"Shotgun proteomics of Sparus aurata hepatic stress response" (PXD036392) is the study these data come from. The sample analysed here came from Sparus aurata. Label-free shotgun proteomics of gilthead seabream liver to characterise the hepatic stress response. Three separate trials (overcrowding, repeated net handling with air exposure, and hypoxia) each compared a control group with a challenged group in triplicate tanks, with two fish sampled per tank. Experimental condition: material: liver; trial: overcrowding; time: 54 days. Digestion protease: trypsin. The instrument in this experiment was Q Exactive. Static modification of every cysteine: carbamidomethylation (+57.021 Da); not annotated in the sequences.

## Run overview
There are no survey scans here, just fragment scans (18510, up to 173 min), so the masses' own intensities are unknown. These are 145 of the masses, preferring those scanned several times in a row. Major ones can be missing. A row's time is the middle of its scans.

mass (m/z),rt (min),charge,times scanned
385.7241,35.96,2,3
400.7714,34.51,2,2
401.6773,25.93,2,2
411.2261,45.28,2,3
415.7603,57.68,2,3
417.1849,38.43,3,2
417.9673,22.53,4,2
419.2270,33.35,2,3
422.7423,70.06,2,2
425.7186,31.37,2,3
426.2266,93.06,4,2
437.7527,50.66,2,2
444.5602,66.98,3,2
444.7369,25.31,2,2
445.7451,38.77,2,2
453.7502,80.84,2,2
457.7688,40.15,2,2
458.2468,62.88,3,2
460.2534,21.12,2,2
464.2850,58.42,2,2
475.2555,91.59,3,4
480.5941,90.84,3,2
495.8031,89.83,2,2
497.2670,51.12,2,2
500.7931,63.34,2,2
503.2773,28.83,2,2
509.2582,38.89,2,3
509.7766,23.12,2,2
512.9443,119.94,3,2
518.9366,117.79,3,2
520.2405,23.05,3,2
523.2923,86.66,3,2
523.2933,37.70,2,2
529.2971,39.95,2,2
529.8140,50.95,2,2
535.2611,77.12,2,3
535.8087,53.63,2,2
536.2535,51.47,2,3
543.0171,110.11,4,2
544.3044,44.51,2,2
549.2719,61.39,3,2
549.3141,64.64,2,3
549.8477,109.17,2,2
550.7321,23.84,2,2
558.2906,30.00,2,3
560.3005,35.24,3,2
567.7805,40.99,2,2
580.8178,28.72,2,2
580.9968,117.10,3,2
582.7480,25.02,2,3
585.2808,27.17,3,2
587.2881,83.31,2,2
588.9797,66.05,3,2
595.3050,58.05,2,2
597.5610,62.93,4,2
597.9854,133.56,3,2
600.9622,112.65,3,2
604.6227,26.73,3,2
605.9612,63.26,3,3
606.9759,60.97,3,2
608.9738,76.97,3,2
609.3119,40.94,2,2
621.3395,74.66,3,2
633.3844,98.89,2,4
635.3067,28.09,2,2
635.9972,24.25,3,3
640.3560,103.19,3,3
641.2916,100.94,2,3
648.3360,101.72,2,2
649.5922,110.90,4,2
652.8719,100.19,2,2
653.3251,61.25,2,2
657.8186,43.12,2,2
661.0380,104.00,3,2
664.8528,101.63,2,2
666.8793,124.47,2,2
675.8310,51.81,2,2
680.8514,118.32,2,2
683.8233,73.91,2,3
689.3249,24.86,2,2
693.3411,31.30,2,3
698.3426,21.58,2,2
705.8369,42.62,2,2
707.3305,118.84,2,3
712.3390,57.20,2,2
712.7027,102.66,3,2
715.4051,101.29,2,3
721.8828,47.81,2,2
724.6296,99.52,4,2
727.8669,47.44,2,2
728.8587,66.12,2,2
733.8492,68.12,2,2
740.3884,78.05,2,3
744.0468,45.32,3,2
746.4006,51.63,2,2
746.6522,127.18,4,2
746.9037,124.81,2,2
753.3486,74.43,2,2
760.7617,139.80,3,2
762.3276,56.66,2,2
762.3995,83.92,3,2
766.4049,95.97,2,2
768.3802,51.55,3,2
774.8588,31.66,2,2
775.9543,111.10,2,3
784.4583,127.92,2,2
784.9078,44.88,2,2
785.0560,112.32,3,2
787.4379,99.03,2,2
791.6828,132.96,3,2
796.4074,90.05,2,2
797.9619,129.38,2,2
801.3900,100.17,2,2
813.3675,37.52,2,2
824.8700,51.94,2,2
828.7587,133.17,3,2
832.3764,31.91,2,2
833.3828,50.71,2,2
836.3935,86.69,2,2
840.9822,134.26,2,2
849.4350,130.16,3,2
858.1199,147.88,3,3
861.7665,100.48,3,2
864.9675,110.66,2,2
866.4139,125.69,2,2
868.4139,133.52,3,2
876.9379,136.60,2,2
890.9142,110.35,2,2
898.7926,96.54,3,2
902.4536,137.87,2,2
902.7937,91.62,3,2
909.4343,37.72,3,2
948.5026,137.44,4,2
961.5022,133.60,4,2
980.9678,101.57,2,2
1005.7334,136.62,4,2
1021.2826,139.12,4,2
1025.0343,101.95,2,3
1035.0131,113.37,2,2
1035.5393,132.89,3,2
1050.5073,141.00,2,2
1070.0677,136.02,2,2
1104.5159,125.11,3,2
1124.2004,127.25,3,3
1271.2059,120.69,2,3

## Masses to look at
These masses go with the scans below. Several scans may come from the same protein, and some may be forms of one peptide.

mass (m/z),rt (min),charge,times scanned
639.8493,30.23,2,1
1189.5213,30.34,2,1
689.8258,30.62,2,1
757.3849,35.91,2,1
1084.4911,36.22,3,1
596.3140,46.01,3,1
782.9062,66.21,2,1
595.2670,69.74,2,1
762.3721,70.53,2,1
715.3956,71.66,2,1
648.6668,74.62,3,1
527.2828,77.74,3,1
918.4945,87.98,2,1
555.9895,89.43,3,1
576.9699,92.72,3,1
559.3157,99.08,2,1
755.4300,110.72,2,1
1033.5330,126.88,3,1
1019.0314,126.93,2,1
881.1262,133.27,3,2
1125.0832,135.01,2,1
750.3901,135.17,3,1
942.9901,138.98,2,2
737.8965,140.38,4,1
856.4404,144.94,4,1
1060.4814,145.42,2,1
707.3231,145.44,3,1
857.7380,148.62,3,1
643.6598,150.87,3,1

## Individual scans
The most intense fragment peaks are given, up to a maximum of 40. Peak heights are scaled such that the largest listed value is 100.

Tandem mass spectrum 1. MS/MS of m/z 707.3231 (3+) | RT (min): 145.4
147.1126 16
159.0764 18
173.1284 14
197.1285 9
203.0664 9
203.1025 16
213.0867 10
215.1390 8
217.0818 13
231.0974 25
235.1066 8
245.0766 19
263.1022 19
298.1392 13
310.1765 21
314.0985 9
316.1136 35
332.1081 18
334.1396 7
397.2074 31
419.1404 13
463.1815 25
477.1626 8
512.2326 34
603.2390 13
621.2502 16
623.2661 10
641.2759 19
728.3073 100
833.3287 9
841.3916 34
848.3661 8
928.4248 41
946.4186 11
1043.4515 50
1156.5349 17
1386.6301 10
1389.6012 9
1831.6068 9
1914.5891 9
ID: SAFDEAITELDSLSEDSYK
Conf.: 0.99
Close rivals: -
Fragment assignments: 147.11 = y1 | 159.08 = b2 | 197.13 = internal-IT-H2O | 203.07 = internal-DS | 203.10 = internal-TE-CO | 213.09 = internal-TE-H2O | 215.14 = internal-IT | 217.08 = internal-SE | 231.10 = internal-TE | 235.11 = internal-FD-CO | 245.08 = internal-DE | 263.10 = internal-FD | 310.18 = y2 | 314.10 = internal-SED-H2O | 316.11 = internal-DEA | 332.11 = internal-SED | 334.14 = internal-AFD | 397.21 = y3 | 419.14 = internal-SEDS | 463.18 = internal-AFDE | 512.23 = y4 | 603.24 = b6-H2O | 621.25 = b6 | 623.27 = y5-H2O | 641.28 = y5 | 728.31 = y6 | 841.39 = y7 | 928.42 = y8 | 946.42 = b9-H2O | 1043.45 = y9 | 1156.53 = y10 | 1386.63 = y12

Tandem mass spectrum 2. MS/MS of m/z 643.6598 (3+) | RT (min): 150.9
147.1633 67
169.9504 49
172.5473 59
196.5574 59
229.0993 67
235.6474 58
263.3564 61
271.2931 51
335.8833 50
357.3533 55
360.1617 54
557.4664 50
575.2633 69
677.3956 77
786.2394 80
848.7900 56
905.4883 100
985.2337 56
ID: MLDFEQFLPMFQAIAK
Conf.: 0.60
Close rivals: -
Fragment assignments: 360.16 = b3 | 575.26 = internal-PMFQA | 677.40 = y6 | 905.49 = y8

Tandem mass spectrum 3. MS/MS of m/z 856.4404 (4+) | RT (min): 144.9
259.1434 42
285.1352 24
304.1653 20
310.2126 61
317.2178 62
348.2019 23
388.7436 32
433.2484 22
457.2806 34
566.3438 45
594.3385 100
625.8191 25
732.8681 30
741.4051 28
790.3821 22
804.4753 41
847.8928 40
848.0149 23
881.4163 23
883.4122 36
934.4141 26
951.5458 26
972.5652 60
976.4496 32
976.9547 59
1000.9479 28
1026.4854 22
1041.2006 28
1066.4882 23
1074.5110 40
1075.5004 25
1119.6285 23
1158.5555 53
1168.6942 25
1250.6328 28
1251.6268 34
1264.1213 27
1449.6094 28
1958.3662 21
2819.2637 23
ID: GVFPVLFHPLPAPVWADDVDNRVNFGMDIGK
Conf.: 0.90
Close rivals: -
Fragment assignments: 304.17 = b3 | 310.21 = internal-PVL | 317.22 = y3 | 348.20 = internal-HPL | 457.28 = internal-FPVL | 594.34 = internal-PVLFH | 625.82 = y11++ | 732.87 = y13++ | 790.38 = y14++ | 847.89 = y15++ | 881.42 = y8 | 883.41 = y16++ | 976.45 = y17++ | 976.95 = y17++ isotope | 1074.51 = y19++ | 1158.56 = y21++ | 1250.63 = y11 | 1251.63 = y11 isotope

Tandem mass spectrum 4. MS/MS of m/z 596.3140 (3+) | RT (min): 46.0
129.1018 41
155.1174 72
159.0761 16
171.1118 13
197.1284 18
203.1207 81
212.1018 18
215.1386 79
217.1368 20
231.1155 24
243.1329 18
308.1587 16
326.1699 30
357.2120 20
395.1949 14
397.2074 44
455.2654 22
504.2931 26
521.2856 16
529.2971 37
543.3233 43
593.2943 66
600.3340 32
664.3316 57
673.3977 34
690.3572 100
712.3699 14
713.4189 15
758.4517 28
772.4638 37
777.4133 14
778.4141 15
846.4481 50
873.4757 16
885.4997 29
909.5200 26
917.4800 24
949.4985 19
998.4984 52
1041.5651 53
ID: IRNQAEASAGVGEVVMR
Conf.: 0.90
Close rivals: -
Fragment assignments: 504.29 = y4 | 690.36 = y6 | 712.37 = b6 | 846.45 = y8 | 917.48 = y9 | 998.50 = b10

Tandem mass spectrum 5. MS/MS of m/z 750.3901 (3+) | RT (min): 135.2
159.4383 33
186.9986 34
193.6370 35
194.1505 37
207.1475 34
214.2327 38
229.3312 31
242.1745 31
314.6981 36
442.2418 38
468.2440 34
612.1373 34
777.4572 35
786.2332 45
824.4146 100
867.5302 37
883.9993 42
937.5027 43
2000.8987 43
ID: LTPLSSDPTEVTAIGAVESSFK
Conf.: 0.60
Close rivals: -
Fragment assignments: 468.24 = y4 | 824.41 = y8 | 937.50 = y9

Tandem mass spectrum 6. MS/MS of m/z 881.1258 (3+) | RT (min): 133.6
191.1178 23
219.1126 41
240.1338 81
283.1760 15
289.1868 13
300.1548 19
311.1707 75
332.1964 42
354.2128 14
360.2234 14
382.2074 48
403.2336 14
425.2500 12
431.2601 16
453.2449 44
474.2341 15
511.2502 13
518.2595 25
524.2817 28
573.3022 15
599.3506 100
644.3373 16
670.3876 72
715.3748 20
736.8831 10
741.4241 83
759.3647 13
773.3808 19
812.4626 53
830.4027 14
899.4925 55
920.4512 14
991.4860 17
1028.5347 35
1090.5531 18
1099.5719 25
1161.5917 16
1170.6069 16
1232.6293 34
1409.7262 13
ID: AFLADPSAFAVAAPAAAAESAAAPAAAAAK
Conf.: 0.99
Close rivals: -
Fragment assignments: 191.12 = a2 | 219.11 = b2 | 240.13 = internal-AAP | 289.19 = y3 | 300.15 = internal-LAD | 311.17 = internal-AAPA | 332.20 = b3 | 360.22 = y4 | 382.21 = internal-PAAAA | 403.23 = b4 | 431.26 = y5 | 453.24 = internal-PAAAAA | 474.23 = internal-PSAFA | 511.25 = internal-PAAAAE | 518.26 = b5 | 573.30 = internal-PSAFAV | 599.35 = y7 | 670.39 = y8 | 741.42 = y9 | 773.38 = b8 | 812.46 = y10 | 899.49 = y11 | 920.45 = b9 | 991.49 = b10 | 1028.53 = y12 | 1090.55 = b11 | 1099.57 = y13 | 1161.59 = b12 | 1170.61 = y14 | 1232.63 = b13 | 1409.73 = y17

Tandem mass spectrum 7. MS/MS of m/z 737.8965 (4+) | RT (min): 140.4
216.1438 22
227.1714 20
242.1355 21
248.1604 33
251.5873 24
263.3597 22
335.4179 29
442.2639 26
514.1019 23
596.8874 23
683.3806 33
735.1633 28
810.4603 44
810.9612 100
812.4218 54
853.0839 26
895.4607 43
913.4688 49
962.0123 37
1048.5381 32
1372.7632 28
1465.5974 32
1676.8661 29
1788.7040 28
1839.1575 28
ID: NIREAVETITSDPLYYRPVAIALDTK
Conf.: 0.60
Close rivals: -
Fragment assignments: 248.16 = y2 | 683.38 = b6 | 810.46 = y14++ | 812.42 = b7 | 895.46 = b8-H2O | 913.47 = b8 | 962.01 = y17++

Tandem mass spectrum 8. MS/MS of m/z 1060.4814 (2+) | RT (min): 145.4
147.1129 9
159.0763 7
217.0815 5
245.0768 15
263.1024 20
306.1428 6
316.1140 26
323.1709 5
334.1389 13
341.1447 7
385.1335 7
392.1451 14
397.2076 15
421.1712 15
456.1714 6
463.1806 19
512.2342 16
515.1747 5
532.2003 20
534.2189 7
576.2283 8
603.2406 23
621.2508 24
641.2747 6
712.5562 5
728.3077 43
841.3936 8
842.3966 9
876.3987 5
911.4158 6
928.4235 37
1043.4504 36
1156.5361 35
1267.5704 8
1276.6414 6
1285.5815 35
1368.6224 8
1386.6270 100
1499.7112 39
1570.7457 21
The same neutral mass as scan 1, at another charge and at about the same time. Shared peaks include scan 1's y4, y5, y6, y7, y8, y9, y10 and y12.
ID: SAFDEAITELDSLSEDSYK
Conf.: 0.99
Close rivals: -
Fragment assignments: 147.11 = y1 | 159.08 = b2 | 217.08 = internal-SE | 245.08 = internal-DE | 263.10 = internal-FD | 306.14 = b3 | 316.11 = internal-DEA | 334.14 = internal-AFD | 392.15 = internal-FDE | 397.21 = y3 | 421.17 = b4 | 463.18 = internal-AFDE | 512.23 = y4 | 532.20 = b5-H2O | 603.24 = b6-H2O | 621.25 = b6 | 641.27 = y5 | 728.31 = y6 | 841.39 = y7 | 928.42 = y8 | 1043.45 = y9 | 1156.54 = y10 | 1267.57 = y11-H2O | 1285.58 = y11 | 1368.62 = y12-H2O | 1386.63 = y12 | 1499.71 = y13 | 1570.75 = y14

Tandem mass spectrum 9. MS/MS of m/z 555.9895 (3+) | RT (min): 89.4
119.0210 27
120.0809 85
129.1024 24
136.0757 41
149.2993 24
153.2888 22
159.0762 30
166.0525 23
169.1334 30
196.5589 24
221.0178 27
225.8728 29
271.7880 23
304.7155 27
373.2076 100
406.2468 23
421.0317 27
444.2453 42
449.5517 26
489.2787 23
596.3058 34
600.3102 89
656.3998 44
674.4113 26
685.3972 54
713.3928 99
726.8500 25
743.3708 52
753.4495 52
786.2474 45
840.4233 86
ID: RSDIQLLSPVLAPEK
Conf.: 0.90
Close rivals: -
Fragment assignments: 129.10 = y1-H2O | 373.21 = y3 | 444.25 = y4 | 600.31 = b5 | 656.40 = y6 | 685.40 = a6 | 713.39 = b6 | 753.45 = y7

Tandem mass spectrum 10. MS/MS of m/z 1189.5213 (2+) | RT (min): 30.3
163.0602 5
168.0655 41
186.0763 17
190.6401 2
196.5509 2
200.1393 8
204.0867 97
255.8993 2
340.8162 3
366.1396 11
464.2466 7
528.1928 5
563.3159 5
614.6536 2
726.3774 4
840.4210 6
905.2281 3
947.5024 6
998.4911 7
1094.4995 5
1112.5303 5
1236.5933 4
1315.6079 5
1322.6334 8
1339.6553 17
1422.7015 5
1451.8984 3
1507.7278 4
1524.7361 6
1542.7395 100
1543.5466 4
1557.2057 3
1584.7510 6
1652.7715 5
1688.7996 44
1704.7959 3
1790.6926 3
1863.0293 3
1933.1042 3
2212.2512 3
ID: NIN(HexNAc2Hex3Fuc1)GTNYVSTTR
Conf.: 0.90
Close rivals: -
Fragment assignments: 168.07 = HexNAc-2H2O oxonium | 186.08 = HexNAc-H2O oxonium | 200.14 = a2 | 204.09 = HexNAc oxonium | 366.14 = HexHexNAc oxonium | 464.25 = y4 | 528.19 = Hex2HexNAc oxonium | 563.32 = y5 | 726.38 = y6 | 840.42 = y7 | 998.49 = y9 | 1112.53 = y10 | 1339.66 = Y0 | 1542.74 = Y1 | 1688.80 = Y1+Fuc

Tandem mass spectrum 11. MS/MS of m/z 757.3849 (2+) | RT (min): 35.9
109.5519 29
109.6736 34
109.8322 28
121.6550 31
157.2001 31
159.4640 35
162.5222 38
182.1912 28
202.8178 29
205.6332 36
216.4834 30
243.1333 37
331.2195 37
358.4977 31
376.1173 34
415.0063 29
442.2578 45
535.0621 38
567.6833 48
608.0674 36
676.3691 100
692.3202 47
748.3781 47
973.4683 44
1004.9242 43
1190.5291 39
ID: ELANLPETEGERR
Conf.: 0.90
Close rivals: -
Fragment assignments: 243.13 = b2 | 331.22 = y2 | 442.26 = y3-H2O | 748.38 = precursor-H2O++ | 973.47 = y8

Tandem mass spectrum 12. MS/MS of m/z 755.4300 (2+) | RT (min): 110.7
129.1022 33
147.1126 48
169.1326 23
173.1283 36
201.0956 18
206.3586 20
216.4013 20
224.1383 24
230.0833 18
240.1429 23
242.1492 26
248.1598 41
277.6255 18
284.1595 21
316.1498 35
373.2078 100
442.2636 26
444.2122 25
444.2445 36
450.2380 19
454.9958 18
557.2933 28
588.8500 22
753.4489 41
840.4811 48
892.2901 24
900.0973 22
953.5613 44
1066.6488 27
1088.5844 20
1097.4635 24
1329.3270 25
Relative to scan 9, the neutral mass is about 156.10 Da lighter. Shared peaks include that scan's y3, y4 and y7. Shifted by that mass: that scan's b5 to 444.21 (b4 here), b6 to 557.29 (b5 here).
ID: SDIQLLSPVLAPEK
Conf.: 0.99
Close rivals: -
Fragment assignments: 129.10 = y1-H2O | 147.11 = y1 | 242.15 = internal-IQ | 284.16 = internal-SPV | 316.15 = b3 | 373.21 = y3 | 442.26 = internal-QLLS | 444.21 = b4 | 444.24 = y4 | 557.29 = b5 | 588.85 = y11-H2O++ | 753.45 = y7 | 840.48 = y8 | 953.56 = y9 | 1066.65 = y10

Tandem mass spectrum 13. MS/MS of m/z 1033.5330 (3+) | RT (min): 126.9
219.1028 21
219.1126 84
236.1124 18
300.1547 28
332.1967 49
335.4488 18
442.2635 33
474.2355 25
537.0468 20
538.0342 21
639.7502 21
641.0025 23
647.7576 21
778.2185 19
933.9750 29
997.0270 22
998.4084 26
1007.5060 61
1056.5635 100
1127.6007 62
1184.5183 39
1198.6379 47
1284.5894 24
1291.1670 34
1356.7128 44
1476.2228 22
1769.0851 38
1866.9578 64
Relative to scan 6, this peptide measures about 457.22 Da heavier. Recurring here: scan 6's b2 and b3. Shifted by that mass: scan 6's y7 to 1056.56 (y11 here), y8 to 1127.60 (y12 here), y9 to 1198.64 (y13 here), y11 to 1356.71 (y15 here), y17 to 1866.96 (y21 here).
ID: AFLADPSAFAVAAPAAAAESAAAPAAAAAKEEAK
Conf.: 0.60
Close rivals: -
Fragment assignments: 219.11 = b2 | 300.15 = internal-LAD | 332.20 = b3 | 474.24 = internal-PSAFA | 933.98 = y21++ | 1056.56 = y11 | 1127.60 = y12 | 1198.64 = y13 | 1291.17 = y29++ | 1356.71 = y15 | 1866.96 = y21

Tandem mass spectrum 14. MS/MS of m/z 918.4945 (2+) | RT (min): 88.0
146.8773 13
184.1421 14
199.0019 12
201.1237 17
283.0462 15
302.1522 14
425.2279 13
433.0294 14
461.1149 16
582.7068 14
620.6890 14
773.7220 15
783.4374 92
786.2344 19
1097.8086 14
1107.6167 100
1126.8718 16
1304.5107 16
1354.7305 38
ID: SIATENIPNLPPGGGLASK
Conf.: 0.60
Close rivals: -
Fragment assignments: 201.12 = b2 | 783.44 = y9 | 1107.62 = y12

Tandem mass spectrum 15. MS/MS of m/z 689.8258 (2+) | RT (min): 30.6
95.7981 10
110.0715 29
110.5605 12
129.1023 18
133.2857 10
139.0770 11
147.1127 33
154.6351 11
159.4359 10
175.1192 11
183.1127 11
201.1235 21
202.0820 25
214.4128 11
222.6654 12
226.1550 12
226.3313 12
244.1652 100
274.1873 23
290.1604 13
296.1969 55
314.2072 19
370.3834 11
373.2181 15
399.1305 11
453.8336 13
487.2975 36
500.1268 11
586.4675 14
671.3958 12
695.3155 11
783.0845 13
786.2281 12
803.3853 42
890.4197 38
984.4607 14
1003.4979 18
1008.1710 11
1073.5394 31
ID: NSSSLSPTTDDVR
Conf.: 0.99
Close rivals: -
Fragment assignments: 175.12 = y1 | 202.08 = b2 | 274.19 = y2 | 803.39 = y7 | 890.42 = y8 | 1003.50 = y9

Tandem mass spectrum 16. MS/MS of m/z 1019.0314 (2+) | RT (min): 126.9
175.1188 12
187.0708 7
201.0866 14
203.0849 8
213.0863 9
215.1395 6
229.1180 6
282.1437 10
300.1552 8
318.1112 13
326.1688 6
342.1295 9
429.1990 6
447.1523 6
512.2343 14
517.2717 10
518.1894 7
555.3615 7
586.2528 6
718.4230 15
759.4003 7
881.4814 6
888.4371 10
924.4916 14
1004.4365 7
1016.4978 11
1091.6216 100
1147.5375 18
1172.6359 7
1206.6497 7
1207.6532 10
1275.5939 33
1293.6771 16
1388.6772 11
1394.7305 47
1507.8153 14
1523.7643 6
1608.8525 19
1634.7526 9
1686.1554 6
ID: EAVETITSDPLYYRPVAI
Conf.: 0.99
Close rivals: -
Fragment assignments: 201.09 = b2 | 213.09 = internal-DP | 215.14 = internal-TI | 229.12 = internal-VE | 282.14 = b3-H2O | 300.16 = b3 | 326.17 = internal-DPL | 429.20 = b4 | 512.23 = b5-H2O | 555.36 = y5 | 718.42 = y6 | 881.48 = y7 | 1091.62 = y9 | 1206.65 = y10 | 1207.65 = y10 isotope | 1293.68 = y11 | 1394.73 = y12 | 1507.82 = y13 | 1608.85 = y14

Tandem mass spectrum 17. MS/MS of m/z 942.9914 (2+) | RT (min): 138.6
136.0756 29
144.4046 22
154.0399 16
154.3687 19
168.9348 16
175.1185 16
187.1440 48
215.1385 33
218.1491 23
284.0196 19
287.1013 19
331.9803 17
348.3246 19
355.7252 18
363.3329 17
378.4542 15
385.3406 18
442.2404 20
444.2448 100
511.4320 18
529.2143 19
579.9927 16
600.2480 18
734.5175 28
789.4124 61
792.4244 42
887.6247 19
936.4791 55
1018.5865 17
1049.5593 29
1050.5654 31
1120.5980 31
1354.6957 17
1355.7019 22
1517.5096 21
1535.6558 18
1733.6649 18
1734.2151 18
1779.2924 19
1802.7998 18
ID: TISTQSFAIFPFTPEAK
Conf.: 0.99
Close rivals: -
Fragment assignments: 187.14 = a2 | 215.14 = b2 | 218.15 = y2 | 444.24 = y4 | 789.41 = y7 | 936.48 = y8 | 1049.56 = y9 | 1050.57 = y9 isotope | 1120.60 = y10 | 1354.70 = y12 | 1355.70 = y12 isotope

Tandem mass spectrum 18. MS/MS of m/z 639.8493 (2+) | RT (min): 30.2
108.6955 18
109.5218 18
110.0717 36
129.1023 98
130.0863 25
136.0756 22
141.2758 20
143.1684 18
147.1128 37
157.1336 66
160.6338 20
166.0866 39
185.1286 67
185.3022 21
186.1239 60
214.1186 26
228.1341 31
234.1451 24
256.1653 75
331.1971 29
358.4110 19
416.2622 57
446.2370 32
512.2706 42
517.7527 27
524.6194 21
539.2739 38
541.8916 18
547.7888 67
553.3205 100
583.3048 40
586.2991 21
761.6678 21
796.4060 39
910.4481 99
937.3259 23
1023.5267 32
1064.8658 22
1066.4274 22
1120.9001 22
ID: IAALNQDHGLAR
Conf.: 0.99
Close rivals: -
Fragment assignments: 110.07 = imm(H) | 157.13 = a2 | 185.13 = b2 | 228.13 = internal-LN | 256.17 = b3 | 416.26 = y4 | 512.27 = y9++ | 539.27 = y10-NH3++ | 547.79 = y10++ | 553.32 = y5 | 583.30 = y11++ | 796.41 = y7 | 910.45 = y8 | 1023.53 = y9

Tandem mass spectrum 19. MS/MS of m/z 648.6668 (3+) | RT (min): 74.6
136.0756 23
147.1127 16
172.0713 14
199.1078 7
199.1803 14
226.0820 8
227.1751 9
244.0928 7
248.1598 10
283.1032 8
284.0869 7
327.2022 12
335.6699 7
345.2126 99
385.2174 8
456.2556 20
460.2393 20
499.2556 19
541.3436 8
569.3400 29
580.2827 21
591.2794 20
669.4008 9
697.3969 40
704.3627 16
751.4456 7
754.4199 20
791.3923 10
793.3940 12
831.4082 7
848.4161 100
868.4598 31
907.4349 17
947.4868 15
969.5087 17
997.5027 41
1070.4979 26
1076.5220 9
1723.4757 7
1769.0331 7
ID: IRDALQGNEVGSIMDPTK
Conf.: 0.99
Close rivals: -
Fragment assignments: 147.11 = y1 | 172.07 = internal-GN | 199.11 = internal-PT | 226.08 = internal-NE-H2O | 244.09 = internal-NE | 248.16 = y2 | 327.20 = y3-H2O | 345.21 = y3 | 385.22 = b3 | 456.26 = b4 | 460.24 = y4 | 499.26 = b9++ | 541.34 = a5 | 569.34 = b5 | 591.28 = y5 | 669.40 = a6 | 697.40 = b6 | 704.36 = y6 | 754.42 = b7 | 791.39 = y7 | 848.42 = y8 | 868.46 = b8 | 907.43 = y17-NH3++ | 947.49 = y9 | 969.51 = a9 | 997.50 = b9 | 1076.52 = y10

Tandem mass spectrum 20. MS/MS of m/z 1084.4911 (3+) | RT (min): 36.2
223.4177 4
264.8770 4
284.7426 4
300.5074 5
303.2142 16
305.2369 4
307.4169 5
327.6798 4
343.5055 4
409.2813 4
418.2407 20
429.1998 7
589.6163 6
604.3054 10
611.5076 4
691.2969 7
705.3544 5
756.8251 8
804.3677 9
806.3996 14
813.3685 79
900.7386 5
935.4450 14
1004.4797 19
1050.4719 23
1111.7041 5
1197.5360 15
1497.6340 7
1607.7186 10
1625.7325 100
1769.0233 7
ID: SYLHQFYEECTASIWERDEDFQIQR with an M+1 precursor
Conf.: 0.60
Close rivals: -
Fragment assignments: 806.40 = y6 | 935.45 = y7 | 1050.47 = y8 | 1197.54 = b9 | 1625.73 = precursor++

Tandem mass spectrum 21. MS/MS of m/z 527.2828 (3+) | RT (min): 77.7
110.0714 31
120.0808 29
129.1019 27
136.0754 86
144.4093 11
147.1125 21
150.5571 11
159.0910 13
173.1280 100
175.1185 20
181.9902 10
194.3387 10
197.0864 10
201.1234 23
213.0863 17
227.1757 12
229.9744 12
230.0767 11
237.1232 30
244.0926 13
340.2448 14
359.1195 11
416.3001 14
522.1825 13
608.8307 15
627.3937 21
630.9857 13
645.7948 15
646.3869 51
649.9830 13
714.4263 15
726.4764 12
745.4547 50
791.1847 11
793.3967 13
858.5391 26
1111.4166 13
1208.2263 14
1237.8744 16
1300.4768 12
ID: SLYDNELVTEIKR
Conf.: 0.99
Close rivals: -
Fragment assignments: 136.08 = imm(Y) | 173.13 = a2 | 175.12 = y1 | 201.12 = b2 | 230.08 = internal-DN | 244.09 = internal-NE | 359.12 = internal-DNE | 416.30 = y3 | 522.18 = internal-YDNE | 608.83 = y10++ | 646.39 = y5 | 745.45 = y6 | 858.54 = y7

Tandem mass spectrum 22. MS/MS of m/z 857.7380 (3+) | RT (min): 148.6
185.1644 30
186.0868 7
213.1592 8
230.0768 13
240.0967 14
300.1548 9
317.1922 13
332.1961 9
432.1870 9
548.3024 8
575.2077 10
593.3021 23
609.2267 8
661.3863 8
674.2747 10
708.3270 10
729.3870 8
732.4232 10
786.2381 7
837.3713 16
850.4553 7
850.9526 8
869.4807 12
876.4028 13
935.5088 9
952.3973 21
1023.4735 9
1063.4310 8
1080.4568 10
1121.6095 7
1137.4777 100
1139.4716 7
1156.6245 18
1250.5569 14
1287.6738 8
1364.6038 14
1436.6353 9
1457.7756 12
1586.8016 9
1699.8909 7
ID: EQGYDVIAFLANIGQDEDFEAAR
Conf.: 0.99
Close rivals: -
Fragment assignments: 186.09 = internal-QG | 240.10 = b2-H2O | 317.19 = y3 | 332.20 = internal-IAF | 575.21 = b5-H2O | 593.30 = y5 | 674.27 = b6-H2O | 708.33 = y6 | 837.37 = y7 | 876.40 = b8 | 952.40 = y8 | 1023.47 = b9 | 1063.43 = y9-NH3 | 1080.46 = y9 | 1137.48 = y10 | 1250.56 = y11 | 1364.60 = y12
Probably mixed in: VINDNFGIIEGLMSTVHAITATQK [z=3] - 213.16 = b2 | 548.30 = y5 | 661.39 = y6 | 732.42 = y7 | 869.48 = y8 | 1156.62 = y11 | 1287.67 = y12 | 1457.78 = y14 | 1699.89 = y16

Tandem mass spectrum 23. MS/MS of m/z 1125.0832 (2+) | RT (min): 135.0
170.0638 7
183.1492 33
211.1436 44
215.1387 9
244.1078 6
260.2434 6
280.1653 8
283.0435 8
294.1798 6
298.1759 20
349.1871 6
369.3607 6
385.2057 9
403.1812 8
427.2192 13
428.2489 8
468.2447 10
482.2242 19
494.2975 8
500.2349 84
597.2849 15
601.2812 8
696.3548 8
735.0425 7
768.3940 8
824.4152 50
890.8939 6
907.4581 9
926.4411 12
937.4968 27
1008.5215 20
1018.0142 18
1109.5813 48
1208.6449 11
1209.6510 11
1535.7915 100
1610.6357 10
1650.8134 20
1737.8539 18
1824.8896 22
ID: LTPLSSDPTEVTAIGAVESSFK
Conf.: 0.99
Close rivals: -
Fragment assignments: 183.15 = internal-PL-CO | 211.14 = internal-PL | 215.14 = b2 | 280.17 = internal-PLS-H2O | 294.18 = y2 | 298.18 = internal-PLS | 385.21 = internal-PLSS | 403.18 = internal-LSSD | 427.22 = internal-PTEV | 468.24 = y4 | 494.30 = b5-H2O | 500.23 = internal-PLSSD | 597.28 = y5 | 696.35 = y6 | 768.39 = y15++ | 824.42 = y8 | 937.50 = y9 | 1008.52 = y10 | 1018.01 = y20++ | 1109.58 = y11 | 1208.64 = y12 | 1209.65 = y12 isotope | 1535.79 = y15 | 1650.81 = y16 | 1737.85 = y17 | 1824.89 = y18

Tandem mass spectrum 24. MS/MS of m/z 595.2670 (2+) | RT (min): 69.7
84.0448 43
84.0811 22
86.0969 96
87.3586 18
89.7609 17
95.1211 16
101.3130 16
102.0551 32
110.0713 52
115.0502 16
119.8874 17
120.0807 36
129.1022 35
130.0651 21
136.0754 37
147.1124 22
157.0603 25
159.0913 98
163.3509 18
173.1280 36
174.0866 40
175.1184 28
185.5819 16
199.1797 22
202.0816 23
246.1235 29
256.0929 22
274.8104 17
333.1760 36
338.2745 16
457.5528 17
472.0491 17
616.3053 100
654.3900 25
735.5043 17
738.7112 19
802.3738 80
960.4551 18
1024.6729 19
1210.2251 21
ID: NSWGEPWGEK
Conf.: 0.99
Close rivals: -
Fragment assignments: 84.04 = imm(E-H2O) | 84.08 = imm(K-NH3) | 102.06 = imm(E) | 129.10 = y1-H2O | 147.11 = y1 | 159.09 = imm(W) | 174.09 = a2 | 202.08 = b2 | 333.18 = y3 | 616.31 = y5 | 802.37 = y7

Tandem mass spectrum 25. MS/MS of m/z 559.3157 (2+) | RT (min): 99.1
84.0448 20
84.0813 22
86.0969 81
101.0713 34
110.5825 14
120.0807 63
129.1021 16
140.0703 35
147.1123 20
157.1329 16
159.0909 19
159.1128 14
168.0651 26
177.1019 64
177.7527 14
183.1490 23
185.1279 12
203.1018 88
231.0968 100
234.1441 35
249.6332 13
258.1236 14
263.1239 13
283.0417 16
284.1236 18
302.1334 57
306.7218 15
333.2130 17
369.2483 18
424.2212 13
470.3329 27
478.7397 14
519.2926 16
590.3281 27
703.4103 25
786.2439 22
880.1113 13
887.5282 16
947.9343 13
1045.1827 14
ID: TEALIAWVSK
Conf.: 0.99
Close rivals: -
Fragment assignments: 84.04 = imm(E-H2O) | 84.08 = imm(K-NH3) | 86.10 = imm(L/I) | 129.10 = y1-H2O | 147.11 = y1 | 157.13 = internal-AL-CO | 159.09 = imm(W) | 185.13 = internal-AL | 203.10 = a2 | 231.10 = b2 | 234.14 = y2 | 258.12 = internal-AW | 284.12 = b3-H2O | 302.13 = b3 | 333.21 = y3 | 369.25 = internal-ALIA | 519.29 = y4 | 590.33 = y5 | 703.41 = y6 | 887.53 = y8

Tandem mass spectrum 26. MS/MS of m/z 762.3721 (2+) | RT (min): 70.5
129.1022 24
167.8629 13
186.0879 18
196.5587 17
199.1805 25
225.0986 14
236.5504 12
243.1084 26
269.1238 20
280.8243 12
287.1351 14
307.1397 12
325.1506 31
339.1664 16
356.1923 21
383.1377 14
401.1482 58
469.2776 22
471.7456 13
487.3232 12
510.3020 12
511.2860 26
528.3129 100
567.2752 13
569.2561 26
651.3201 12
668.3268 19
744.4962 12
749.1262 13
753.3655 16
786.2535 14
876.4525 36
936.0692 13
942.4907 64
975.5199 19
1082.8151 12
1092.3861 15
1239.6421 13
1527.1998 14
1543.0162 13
ID: QGTMMVGYQPLGNK
Conf.: 0.90
Close rivals: -
Fragment assignments: 129.10 = y1-H2O | 186.09 = b2 | 269.12 = b3-H2O | 287.14 = b3 | 401.15 = b4-NH3 | 511.29 = y5-NH3 | 528.31 = y5 | 753.37 = precursor-H2O++ | 876.45 = y8 | 975.52 = y9

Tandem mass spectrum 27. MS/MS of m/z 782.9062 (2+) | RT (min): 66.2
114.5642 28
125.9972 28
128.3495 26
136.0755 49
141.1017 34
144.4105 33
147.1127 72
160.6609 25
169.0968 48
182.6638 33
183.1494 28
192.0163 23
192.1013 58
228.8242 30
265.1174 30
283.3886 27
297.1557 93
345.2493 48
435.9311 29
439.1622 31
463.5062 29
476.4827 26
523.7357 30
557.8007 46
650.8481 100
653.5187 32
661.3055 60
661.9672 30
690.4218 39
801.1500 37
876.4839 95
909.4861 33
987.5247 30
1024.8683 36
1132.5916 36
ID: YTPAQQGEMTIVVK
Conf.: 0.90
Close rivals: -
Fragment assignments: 136.08 = imm(Y) | 147.11 = y1 | 265.12 = b2 | 297.16 = internal-PAQ | 345.25 = y3 | 557.80 = y10-H2O++ | 650.85 = y12++ | 690.42 = y6 | 876.48 = y8 | 987.52 = y9-NH3 | 1132.59 = y10

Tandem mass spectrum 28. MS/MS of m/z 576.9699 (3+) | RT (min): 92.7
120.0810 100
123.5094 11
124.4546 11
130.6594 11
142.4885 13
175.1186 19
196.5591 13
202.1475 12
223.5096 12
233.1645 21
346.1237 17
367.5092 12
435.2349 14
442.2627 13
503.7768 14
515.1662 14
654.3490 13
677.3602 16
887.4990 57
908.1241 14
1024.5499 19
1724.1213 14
ID: FLSEEVHPLLEPYR
Conf.: 0.90
Close rivals: -
Fragment assignments: 120.08 = imm(F) | 175.12 = y1 | 233.16 = a2 | 346.12 = internal-SEE | 435.23 = y3 | 503.78 = y8-H2O++ | 677.36 = y5 | 887.50 = y7 | 1024.55 = y8

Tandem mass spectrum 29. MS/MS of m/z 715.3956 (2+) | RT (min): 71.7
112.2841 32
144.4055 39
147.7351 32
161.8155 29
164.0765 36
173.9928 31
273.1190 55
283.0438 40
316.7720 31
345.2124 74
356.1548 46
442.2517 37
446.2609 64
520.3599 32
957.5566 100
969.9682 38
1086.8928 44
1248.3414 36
ID: SGQTVGEVLLTPTK
Conf.: 0.90
Close rivals: -
Fragment assignments: 273.12 = b3 | 345.21 = y3 | 356.15 = b4-H2O | 442.25 = y8-NH3++ | 446.26 = y4 | 957.56 = y9

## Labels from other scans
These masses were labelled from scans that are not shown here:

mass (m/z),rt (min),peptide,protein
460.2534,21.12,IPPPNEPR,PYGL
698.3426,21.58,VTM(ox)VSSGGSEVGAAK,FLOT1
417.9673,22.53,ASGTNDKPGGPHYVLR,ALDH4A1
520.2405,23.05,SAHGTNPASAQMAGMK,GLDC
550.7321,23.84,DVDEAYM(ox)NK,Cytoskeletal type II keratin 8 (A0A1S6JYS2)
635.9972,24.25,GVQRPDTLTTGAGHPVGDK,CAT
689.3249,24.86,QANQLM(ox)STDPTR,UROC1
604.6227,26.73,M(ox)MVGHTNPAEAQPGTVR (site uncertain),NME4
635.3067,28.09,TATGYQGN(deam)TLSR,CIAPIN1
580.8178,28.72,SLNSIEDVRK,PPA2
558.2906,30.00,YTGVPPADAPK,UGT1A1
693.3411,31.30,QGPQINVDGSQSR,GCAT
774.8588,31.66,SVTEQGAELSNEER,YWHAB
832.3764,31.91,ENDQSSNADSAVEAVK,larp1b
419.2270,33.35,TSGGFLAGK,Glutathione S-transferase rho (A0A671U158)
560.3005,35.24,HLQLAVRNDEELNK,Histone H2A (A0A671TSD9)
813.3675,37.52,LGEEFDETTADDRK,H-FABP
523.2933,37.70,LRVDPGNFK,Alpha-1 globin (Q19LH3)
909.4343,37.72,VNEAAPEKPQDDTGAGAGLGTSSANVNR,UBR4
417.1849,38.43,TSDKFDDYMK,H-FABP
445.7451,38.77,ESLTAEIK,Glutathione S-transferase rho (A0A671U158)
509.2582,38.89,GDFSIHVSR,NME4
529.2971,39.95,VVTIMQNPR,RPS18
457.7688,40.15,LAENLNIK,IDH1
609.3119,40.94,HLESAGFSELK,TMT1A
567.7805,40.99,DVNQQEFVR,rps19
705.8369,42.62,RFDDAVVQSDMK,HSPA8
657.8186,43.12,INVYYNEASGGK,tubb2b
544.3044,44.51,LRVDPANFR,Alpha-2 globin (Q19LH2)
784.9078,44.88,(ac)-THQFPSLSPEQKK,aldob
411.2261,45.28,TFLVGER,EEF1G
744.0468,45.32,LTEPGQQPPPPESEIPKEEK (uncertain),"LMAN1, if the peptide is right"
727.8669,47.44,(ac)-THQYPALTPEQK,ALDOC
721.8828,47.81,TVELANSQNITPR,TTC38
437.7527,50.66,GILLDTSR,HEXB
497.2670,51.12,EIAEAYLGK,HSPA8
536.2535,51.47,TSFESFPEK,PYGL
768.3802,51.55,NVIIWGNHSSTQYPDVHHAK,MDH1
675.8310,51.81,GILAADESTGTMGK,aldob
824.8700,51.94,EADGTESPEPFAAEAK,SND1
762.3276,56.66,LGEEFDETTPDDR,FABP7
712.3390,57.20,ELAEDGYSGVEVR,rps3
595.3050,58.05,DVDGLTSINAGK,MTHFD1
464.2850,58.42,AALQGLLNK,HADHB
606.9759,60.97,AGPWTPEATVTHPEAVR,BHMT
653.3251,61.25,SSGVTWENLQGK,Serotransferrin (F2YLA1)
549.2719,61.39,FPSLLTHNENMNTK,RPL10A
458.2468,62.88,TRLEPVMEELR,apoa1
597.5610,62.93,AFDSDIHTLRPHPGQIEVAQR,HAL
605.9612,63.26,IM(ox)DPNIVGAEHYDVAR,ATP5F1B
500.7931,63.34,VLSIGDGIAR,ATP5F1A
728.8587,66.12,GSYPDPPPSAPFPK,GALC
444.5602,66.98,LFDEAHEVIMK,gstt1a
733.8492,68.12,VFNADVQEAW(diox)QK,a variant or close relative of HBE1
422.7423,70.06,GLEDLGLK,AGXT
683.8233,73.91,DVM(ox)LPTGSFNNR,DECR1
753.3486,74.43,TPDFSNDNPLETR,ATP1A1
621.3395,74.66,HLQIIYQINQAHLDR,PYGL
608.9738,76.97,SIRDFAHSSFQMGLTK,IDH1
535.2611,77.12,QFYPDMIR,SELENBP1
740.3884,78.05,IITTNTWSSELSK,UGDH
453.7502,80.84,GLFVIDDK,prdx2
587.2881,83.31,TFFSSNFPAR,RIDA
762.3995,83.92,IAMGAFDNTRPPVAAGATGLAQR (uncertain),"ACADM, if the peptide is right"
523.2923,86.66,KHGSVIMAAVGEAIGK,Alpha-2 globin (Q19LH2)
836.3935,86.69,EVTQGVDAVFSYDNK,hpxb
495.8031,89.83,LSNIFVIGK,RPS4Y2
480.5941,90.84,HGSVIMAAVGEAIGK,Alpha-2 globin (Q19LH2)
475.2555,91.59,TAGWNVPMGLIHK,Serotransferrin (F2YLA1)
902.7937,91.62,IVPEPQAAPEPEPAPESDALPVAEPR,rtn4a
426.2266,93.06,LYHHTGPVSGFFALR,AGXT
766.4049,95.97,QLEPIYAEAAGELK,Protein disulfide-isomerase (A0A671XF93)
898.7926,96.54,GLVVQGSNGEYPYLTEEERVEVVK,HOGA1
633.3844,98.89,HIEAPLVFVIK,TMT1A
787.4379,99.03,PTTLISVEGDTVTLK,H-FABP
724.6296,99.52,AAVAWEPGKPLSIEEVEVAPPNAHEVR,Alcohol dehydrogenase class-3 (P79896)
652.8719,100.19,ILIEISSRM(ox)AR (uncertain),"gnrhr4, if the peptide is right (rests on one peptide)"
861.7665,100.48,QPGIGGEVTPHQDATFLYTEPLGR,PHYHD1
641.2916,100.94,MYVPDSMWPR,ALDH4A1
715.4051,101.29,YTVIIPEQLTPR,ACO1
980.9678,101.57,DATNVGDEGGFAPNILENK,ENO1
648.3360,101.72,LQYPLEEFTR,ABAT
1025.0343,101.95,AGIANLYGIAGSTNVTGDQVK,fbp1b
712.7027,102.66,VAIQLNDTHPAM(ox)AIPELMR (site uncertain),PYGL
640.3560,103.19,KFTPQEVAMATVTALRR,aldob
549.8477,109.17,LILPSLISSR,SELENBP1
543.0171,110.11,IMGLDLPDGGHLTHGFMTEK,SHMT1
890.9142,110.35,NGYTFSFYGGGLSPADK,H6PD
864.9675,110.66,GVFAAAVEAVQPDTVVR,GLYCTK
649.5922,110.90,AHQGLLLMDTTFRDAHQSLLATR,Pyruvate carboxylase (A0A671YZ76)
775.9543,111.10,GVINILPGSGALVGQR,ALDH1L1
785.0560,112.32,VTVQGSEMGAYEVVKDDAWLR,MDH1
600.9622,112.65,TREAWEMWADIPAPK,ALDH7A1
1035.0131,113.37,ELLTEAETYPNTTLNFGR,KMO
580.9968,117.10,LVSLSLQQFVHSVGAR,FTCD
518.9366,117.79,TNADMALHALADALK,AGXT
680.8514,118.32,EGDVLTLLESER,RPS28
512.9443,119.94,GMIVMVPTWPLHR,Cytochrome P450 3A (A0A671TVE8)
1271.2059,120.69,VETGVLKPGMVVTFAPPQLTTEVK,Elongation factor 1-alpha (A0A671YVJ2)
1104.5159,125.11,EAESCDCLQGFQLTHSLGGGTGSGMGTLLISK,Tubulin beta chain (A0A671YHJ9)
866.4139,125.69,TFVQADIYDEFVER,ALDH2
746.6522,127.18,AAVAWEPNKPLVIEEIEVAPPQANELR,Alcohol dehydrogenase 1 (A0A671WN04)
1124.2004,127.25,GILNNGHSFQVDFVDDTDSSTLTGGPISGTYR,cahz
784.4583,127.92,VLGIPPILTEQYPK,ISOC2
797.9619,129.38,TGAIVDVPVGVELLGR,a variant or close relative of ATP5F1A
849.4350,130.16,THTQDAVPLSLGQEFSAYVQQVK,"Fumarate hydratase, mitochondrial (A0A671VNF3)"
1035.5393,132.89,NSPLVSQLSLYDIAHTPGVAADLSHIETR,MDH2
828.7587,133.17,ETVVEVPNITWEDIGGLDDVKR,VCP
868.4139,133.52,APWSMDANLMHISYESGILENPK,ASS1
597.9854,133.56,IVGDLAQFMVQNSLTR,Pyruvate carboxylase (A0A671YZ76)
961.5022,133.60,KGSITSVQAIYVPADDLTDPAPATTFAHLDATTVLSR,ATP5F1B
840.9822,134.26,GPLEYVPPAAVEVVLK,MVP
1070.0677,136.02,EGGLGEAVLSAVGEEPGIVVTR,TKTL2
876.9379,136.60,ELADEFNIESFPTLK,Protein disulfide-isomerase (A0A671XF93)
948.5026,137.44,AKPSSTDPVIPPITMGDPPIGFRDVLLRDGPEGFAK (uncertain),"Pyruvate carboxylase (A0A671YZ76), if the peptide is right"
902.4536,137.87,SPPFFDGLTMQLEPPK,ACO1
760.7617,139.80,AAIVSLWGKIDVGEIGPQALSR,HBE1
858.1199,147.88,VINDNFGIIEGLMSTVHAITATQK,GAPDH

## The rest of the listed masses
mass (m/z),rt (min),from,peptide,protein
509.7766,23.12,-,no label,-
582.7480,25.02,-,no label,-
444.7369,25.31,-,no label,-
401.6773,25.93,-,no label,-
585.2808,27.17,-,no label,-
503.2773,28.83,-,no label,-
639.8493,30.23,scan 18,IAALNQDHGLAR,DHTKD1
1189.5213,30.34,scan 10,NIN(HexNAc2Hex3Fuc1)GTNYVSTTR,CTSZ
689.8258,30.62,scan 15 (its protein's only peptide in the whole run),NSSSLSPTTDDVR,NGLY1 (rests on one peptide)
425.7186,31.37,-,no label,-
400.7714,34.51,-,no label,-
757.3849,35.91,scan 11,ELANLPETEGERR,apobb.1
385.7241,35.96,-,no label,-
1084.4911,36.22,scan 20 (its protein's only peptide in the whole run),SYLHQFYEECTASIWERDEDFQIQR with an M+1 precursor (uncertain),"NRSN1, if the peptide is right (rests on one peptide)"
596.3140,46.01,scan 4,IRNQAEASAGVGEVVMR,apobb.1
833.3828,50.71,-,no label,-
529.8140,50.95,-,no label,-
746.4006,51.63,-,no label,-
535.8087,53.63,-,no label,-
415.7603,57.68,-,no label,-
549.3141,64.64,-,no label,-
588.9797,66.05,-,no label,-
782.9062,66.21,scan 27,YTPAQQGEMTIVVK,FLNB
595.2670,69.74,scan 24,NSWGEPWGEK,CTSZ
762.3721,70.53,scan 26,QGTMMVGYQPLGNK,CSAD
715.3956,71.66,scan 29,SGQTVGEVLLTPTK,GART
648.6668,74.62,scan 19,IRDALQGNEVGSIMDPTK,apobb.1
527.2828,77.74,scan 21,SLYDNELVTEIKR,si:dkey-69o16.5
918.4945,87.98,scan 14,SIATENIPNLPPGGGLASK (uncertain),"ppm1bb, if the peptide is right"
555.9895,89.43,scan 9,RSDIQLLSPVLAPEK,FAHD2A
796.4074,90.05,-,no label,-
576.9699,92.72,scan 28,FLSEEVHPLLEPYR,ADSL
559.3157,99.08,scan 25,TEALIAWVSK,FAHD2A
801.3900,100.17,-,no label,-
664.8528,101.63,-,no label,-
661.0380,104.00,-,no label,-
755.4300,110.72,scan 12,SDIQLLSPVLAPEK,FAHD2A
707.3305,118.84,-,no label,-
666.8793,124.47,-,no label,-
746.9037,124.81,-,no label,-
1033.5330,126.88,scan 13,AFLADPSAFAVAAPAAAAESAAAPAAAAAKEEAK (uncertain),"RPLP0, if the peptide is right"
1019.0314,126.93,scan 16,EAVETITSDPLYYRPVAI,PKLR
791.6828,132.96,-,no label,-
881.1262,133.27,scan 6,AFLADPSAFAVAAPAAAAESAAAPAAAAAK,RPLP0
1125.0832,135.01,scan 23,LTPLSSDPTEVTAIGAVESSFK,PKLR
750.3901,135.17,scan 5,LTPLSSDPTEVTAIGAVESSFK (uncertain),"PKLR, if the peptide is right"
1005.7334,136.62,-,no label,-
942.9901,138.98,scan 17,TISTQSFAIFPFTPEAK,apobb.1
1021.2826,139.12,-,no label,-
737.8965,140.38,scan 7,NIREAVETITSDPLYYRPVAIALDTK (uncertain),"PKLR, if the peptide is right"
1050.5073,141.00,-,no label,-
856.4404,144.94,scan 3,GVFPVLFHPLPAPVWADDVDNRVNFGMDIGK,PKLR
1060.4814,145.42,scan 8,SAFDEAITELDSLSEDSYK,YWHAE
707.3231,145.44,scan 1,SAFDEAITELDSLSEDSYK,YWHAE
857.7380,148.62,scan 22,EQGYDVIAFLANIGQDEDFEAAR,ASS1
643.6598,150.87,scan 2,MLDFEQFLPMFQAIAK (uncertain),"EF-hand domain-containing protein (A0A671X442), if the peptide is right"

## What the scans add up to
- Scans 3, 16 and 23: 3 peptides of Pyruvate kinase (PKLR, A0A671X2A5). These scans cover residues 140-157, 449-470 and 516-546 of its 579 residues. Scans 5 and 7 may belong here too.
- Scans 4, 11, 17 and 19: 4 peptides of Vitellogenin domain-containing protein (apobb.1, A0A671W882). These scans cover residues 308-320, 590-607, 1461-1477 and 1545-1561 of its 3768 residues.
- Scans 9, 12 and 25: 3 peptides of Fumarylacetoacetate hydrolase domain containing 2A (FAHD2A, A0A671U587). These scans cover residues 119-133 and 282-291 of its 340 residues.
- Scans 10 and 24: 2 peptides of Cathepsin Z (CTSZ, A0A671YI65). These scans cover residues 81-92 and 272-281 of its 319 residues.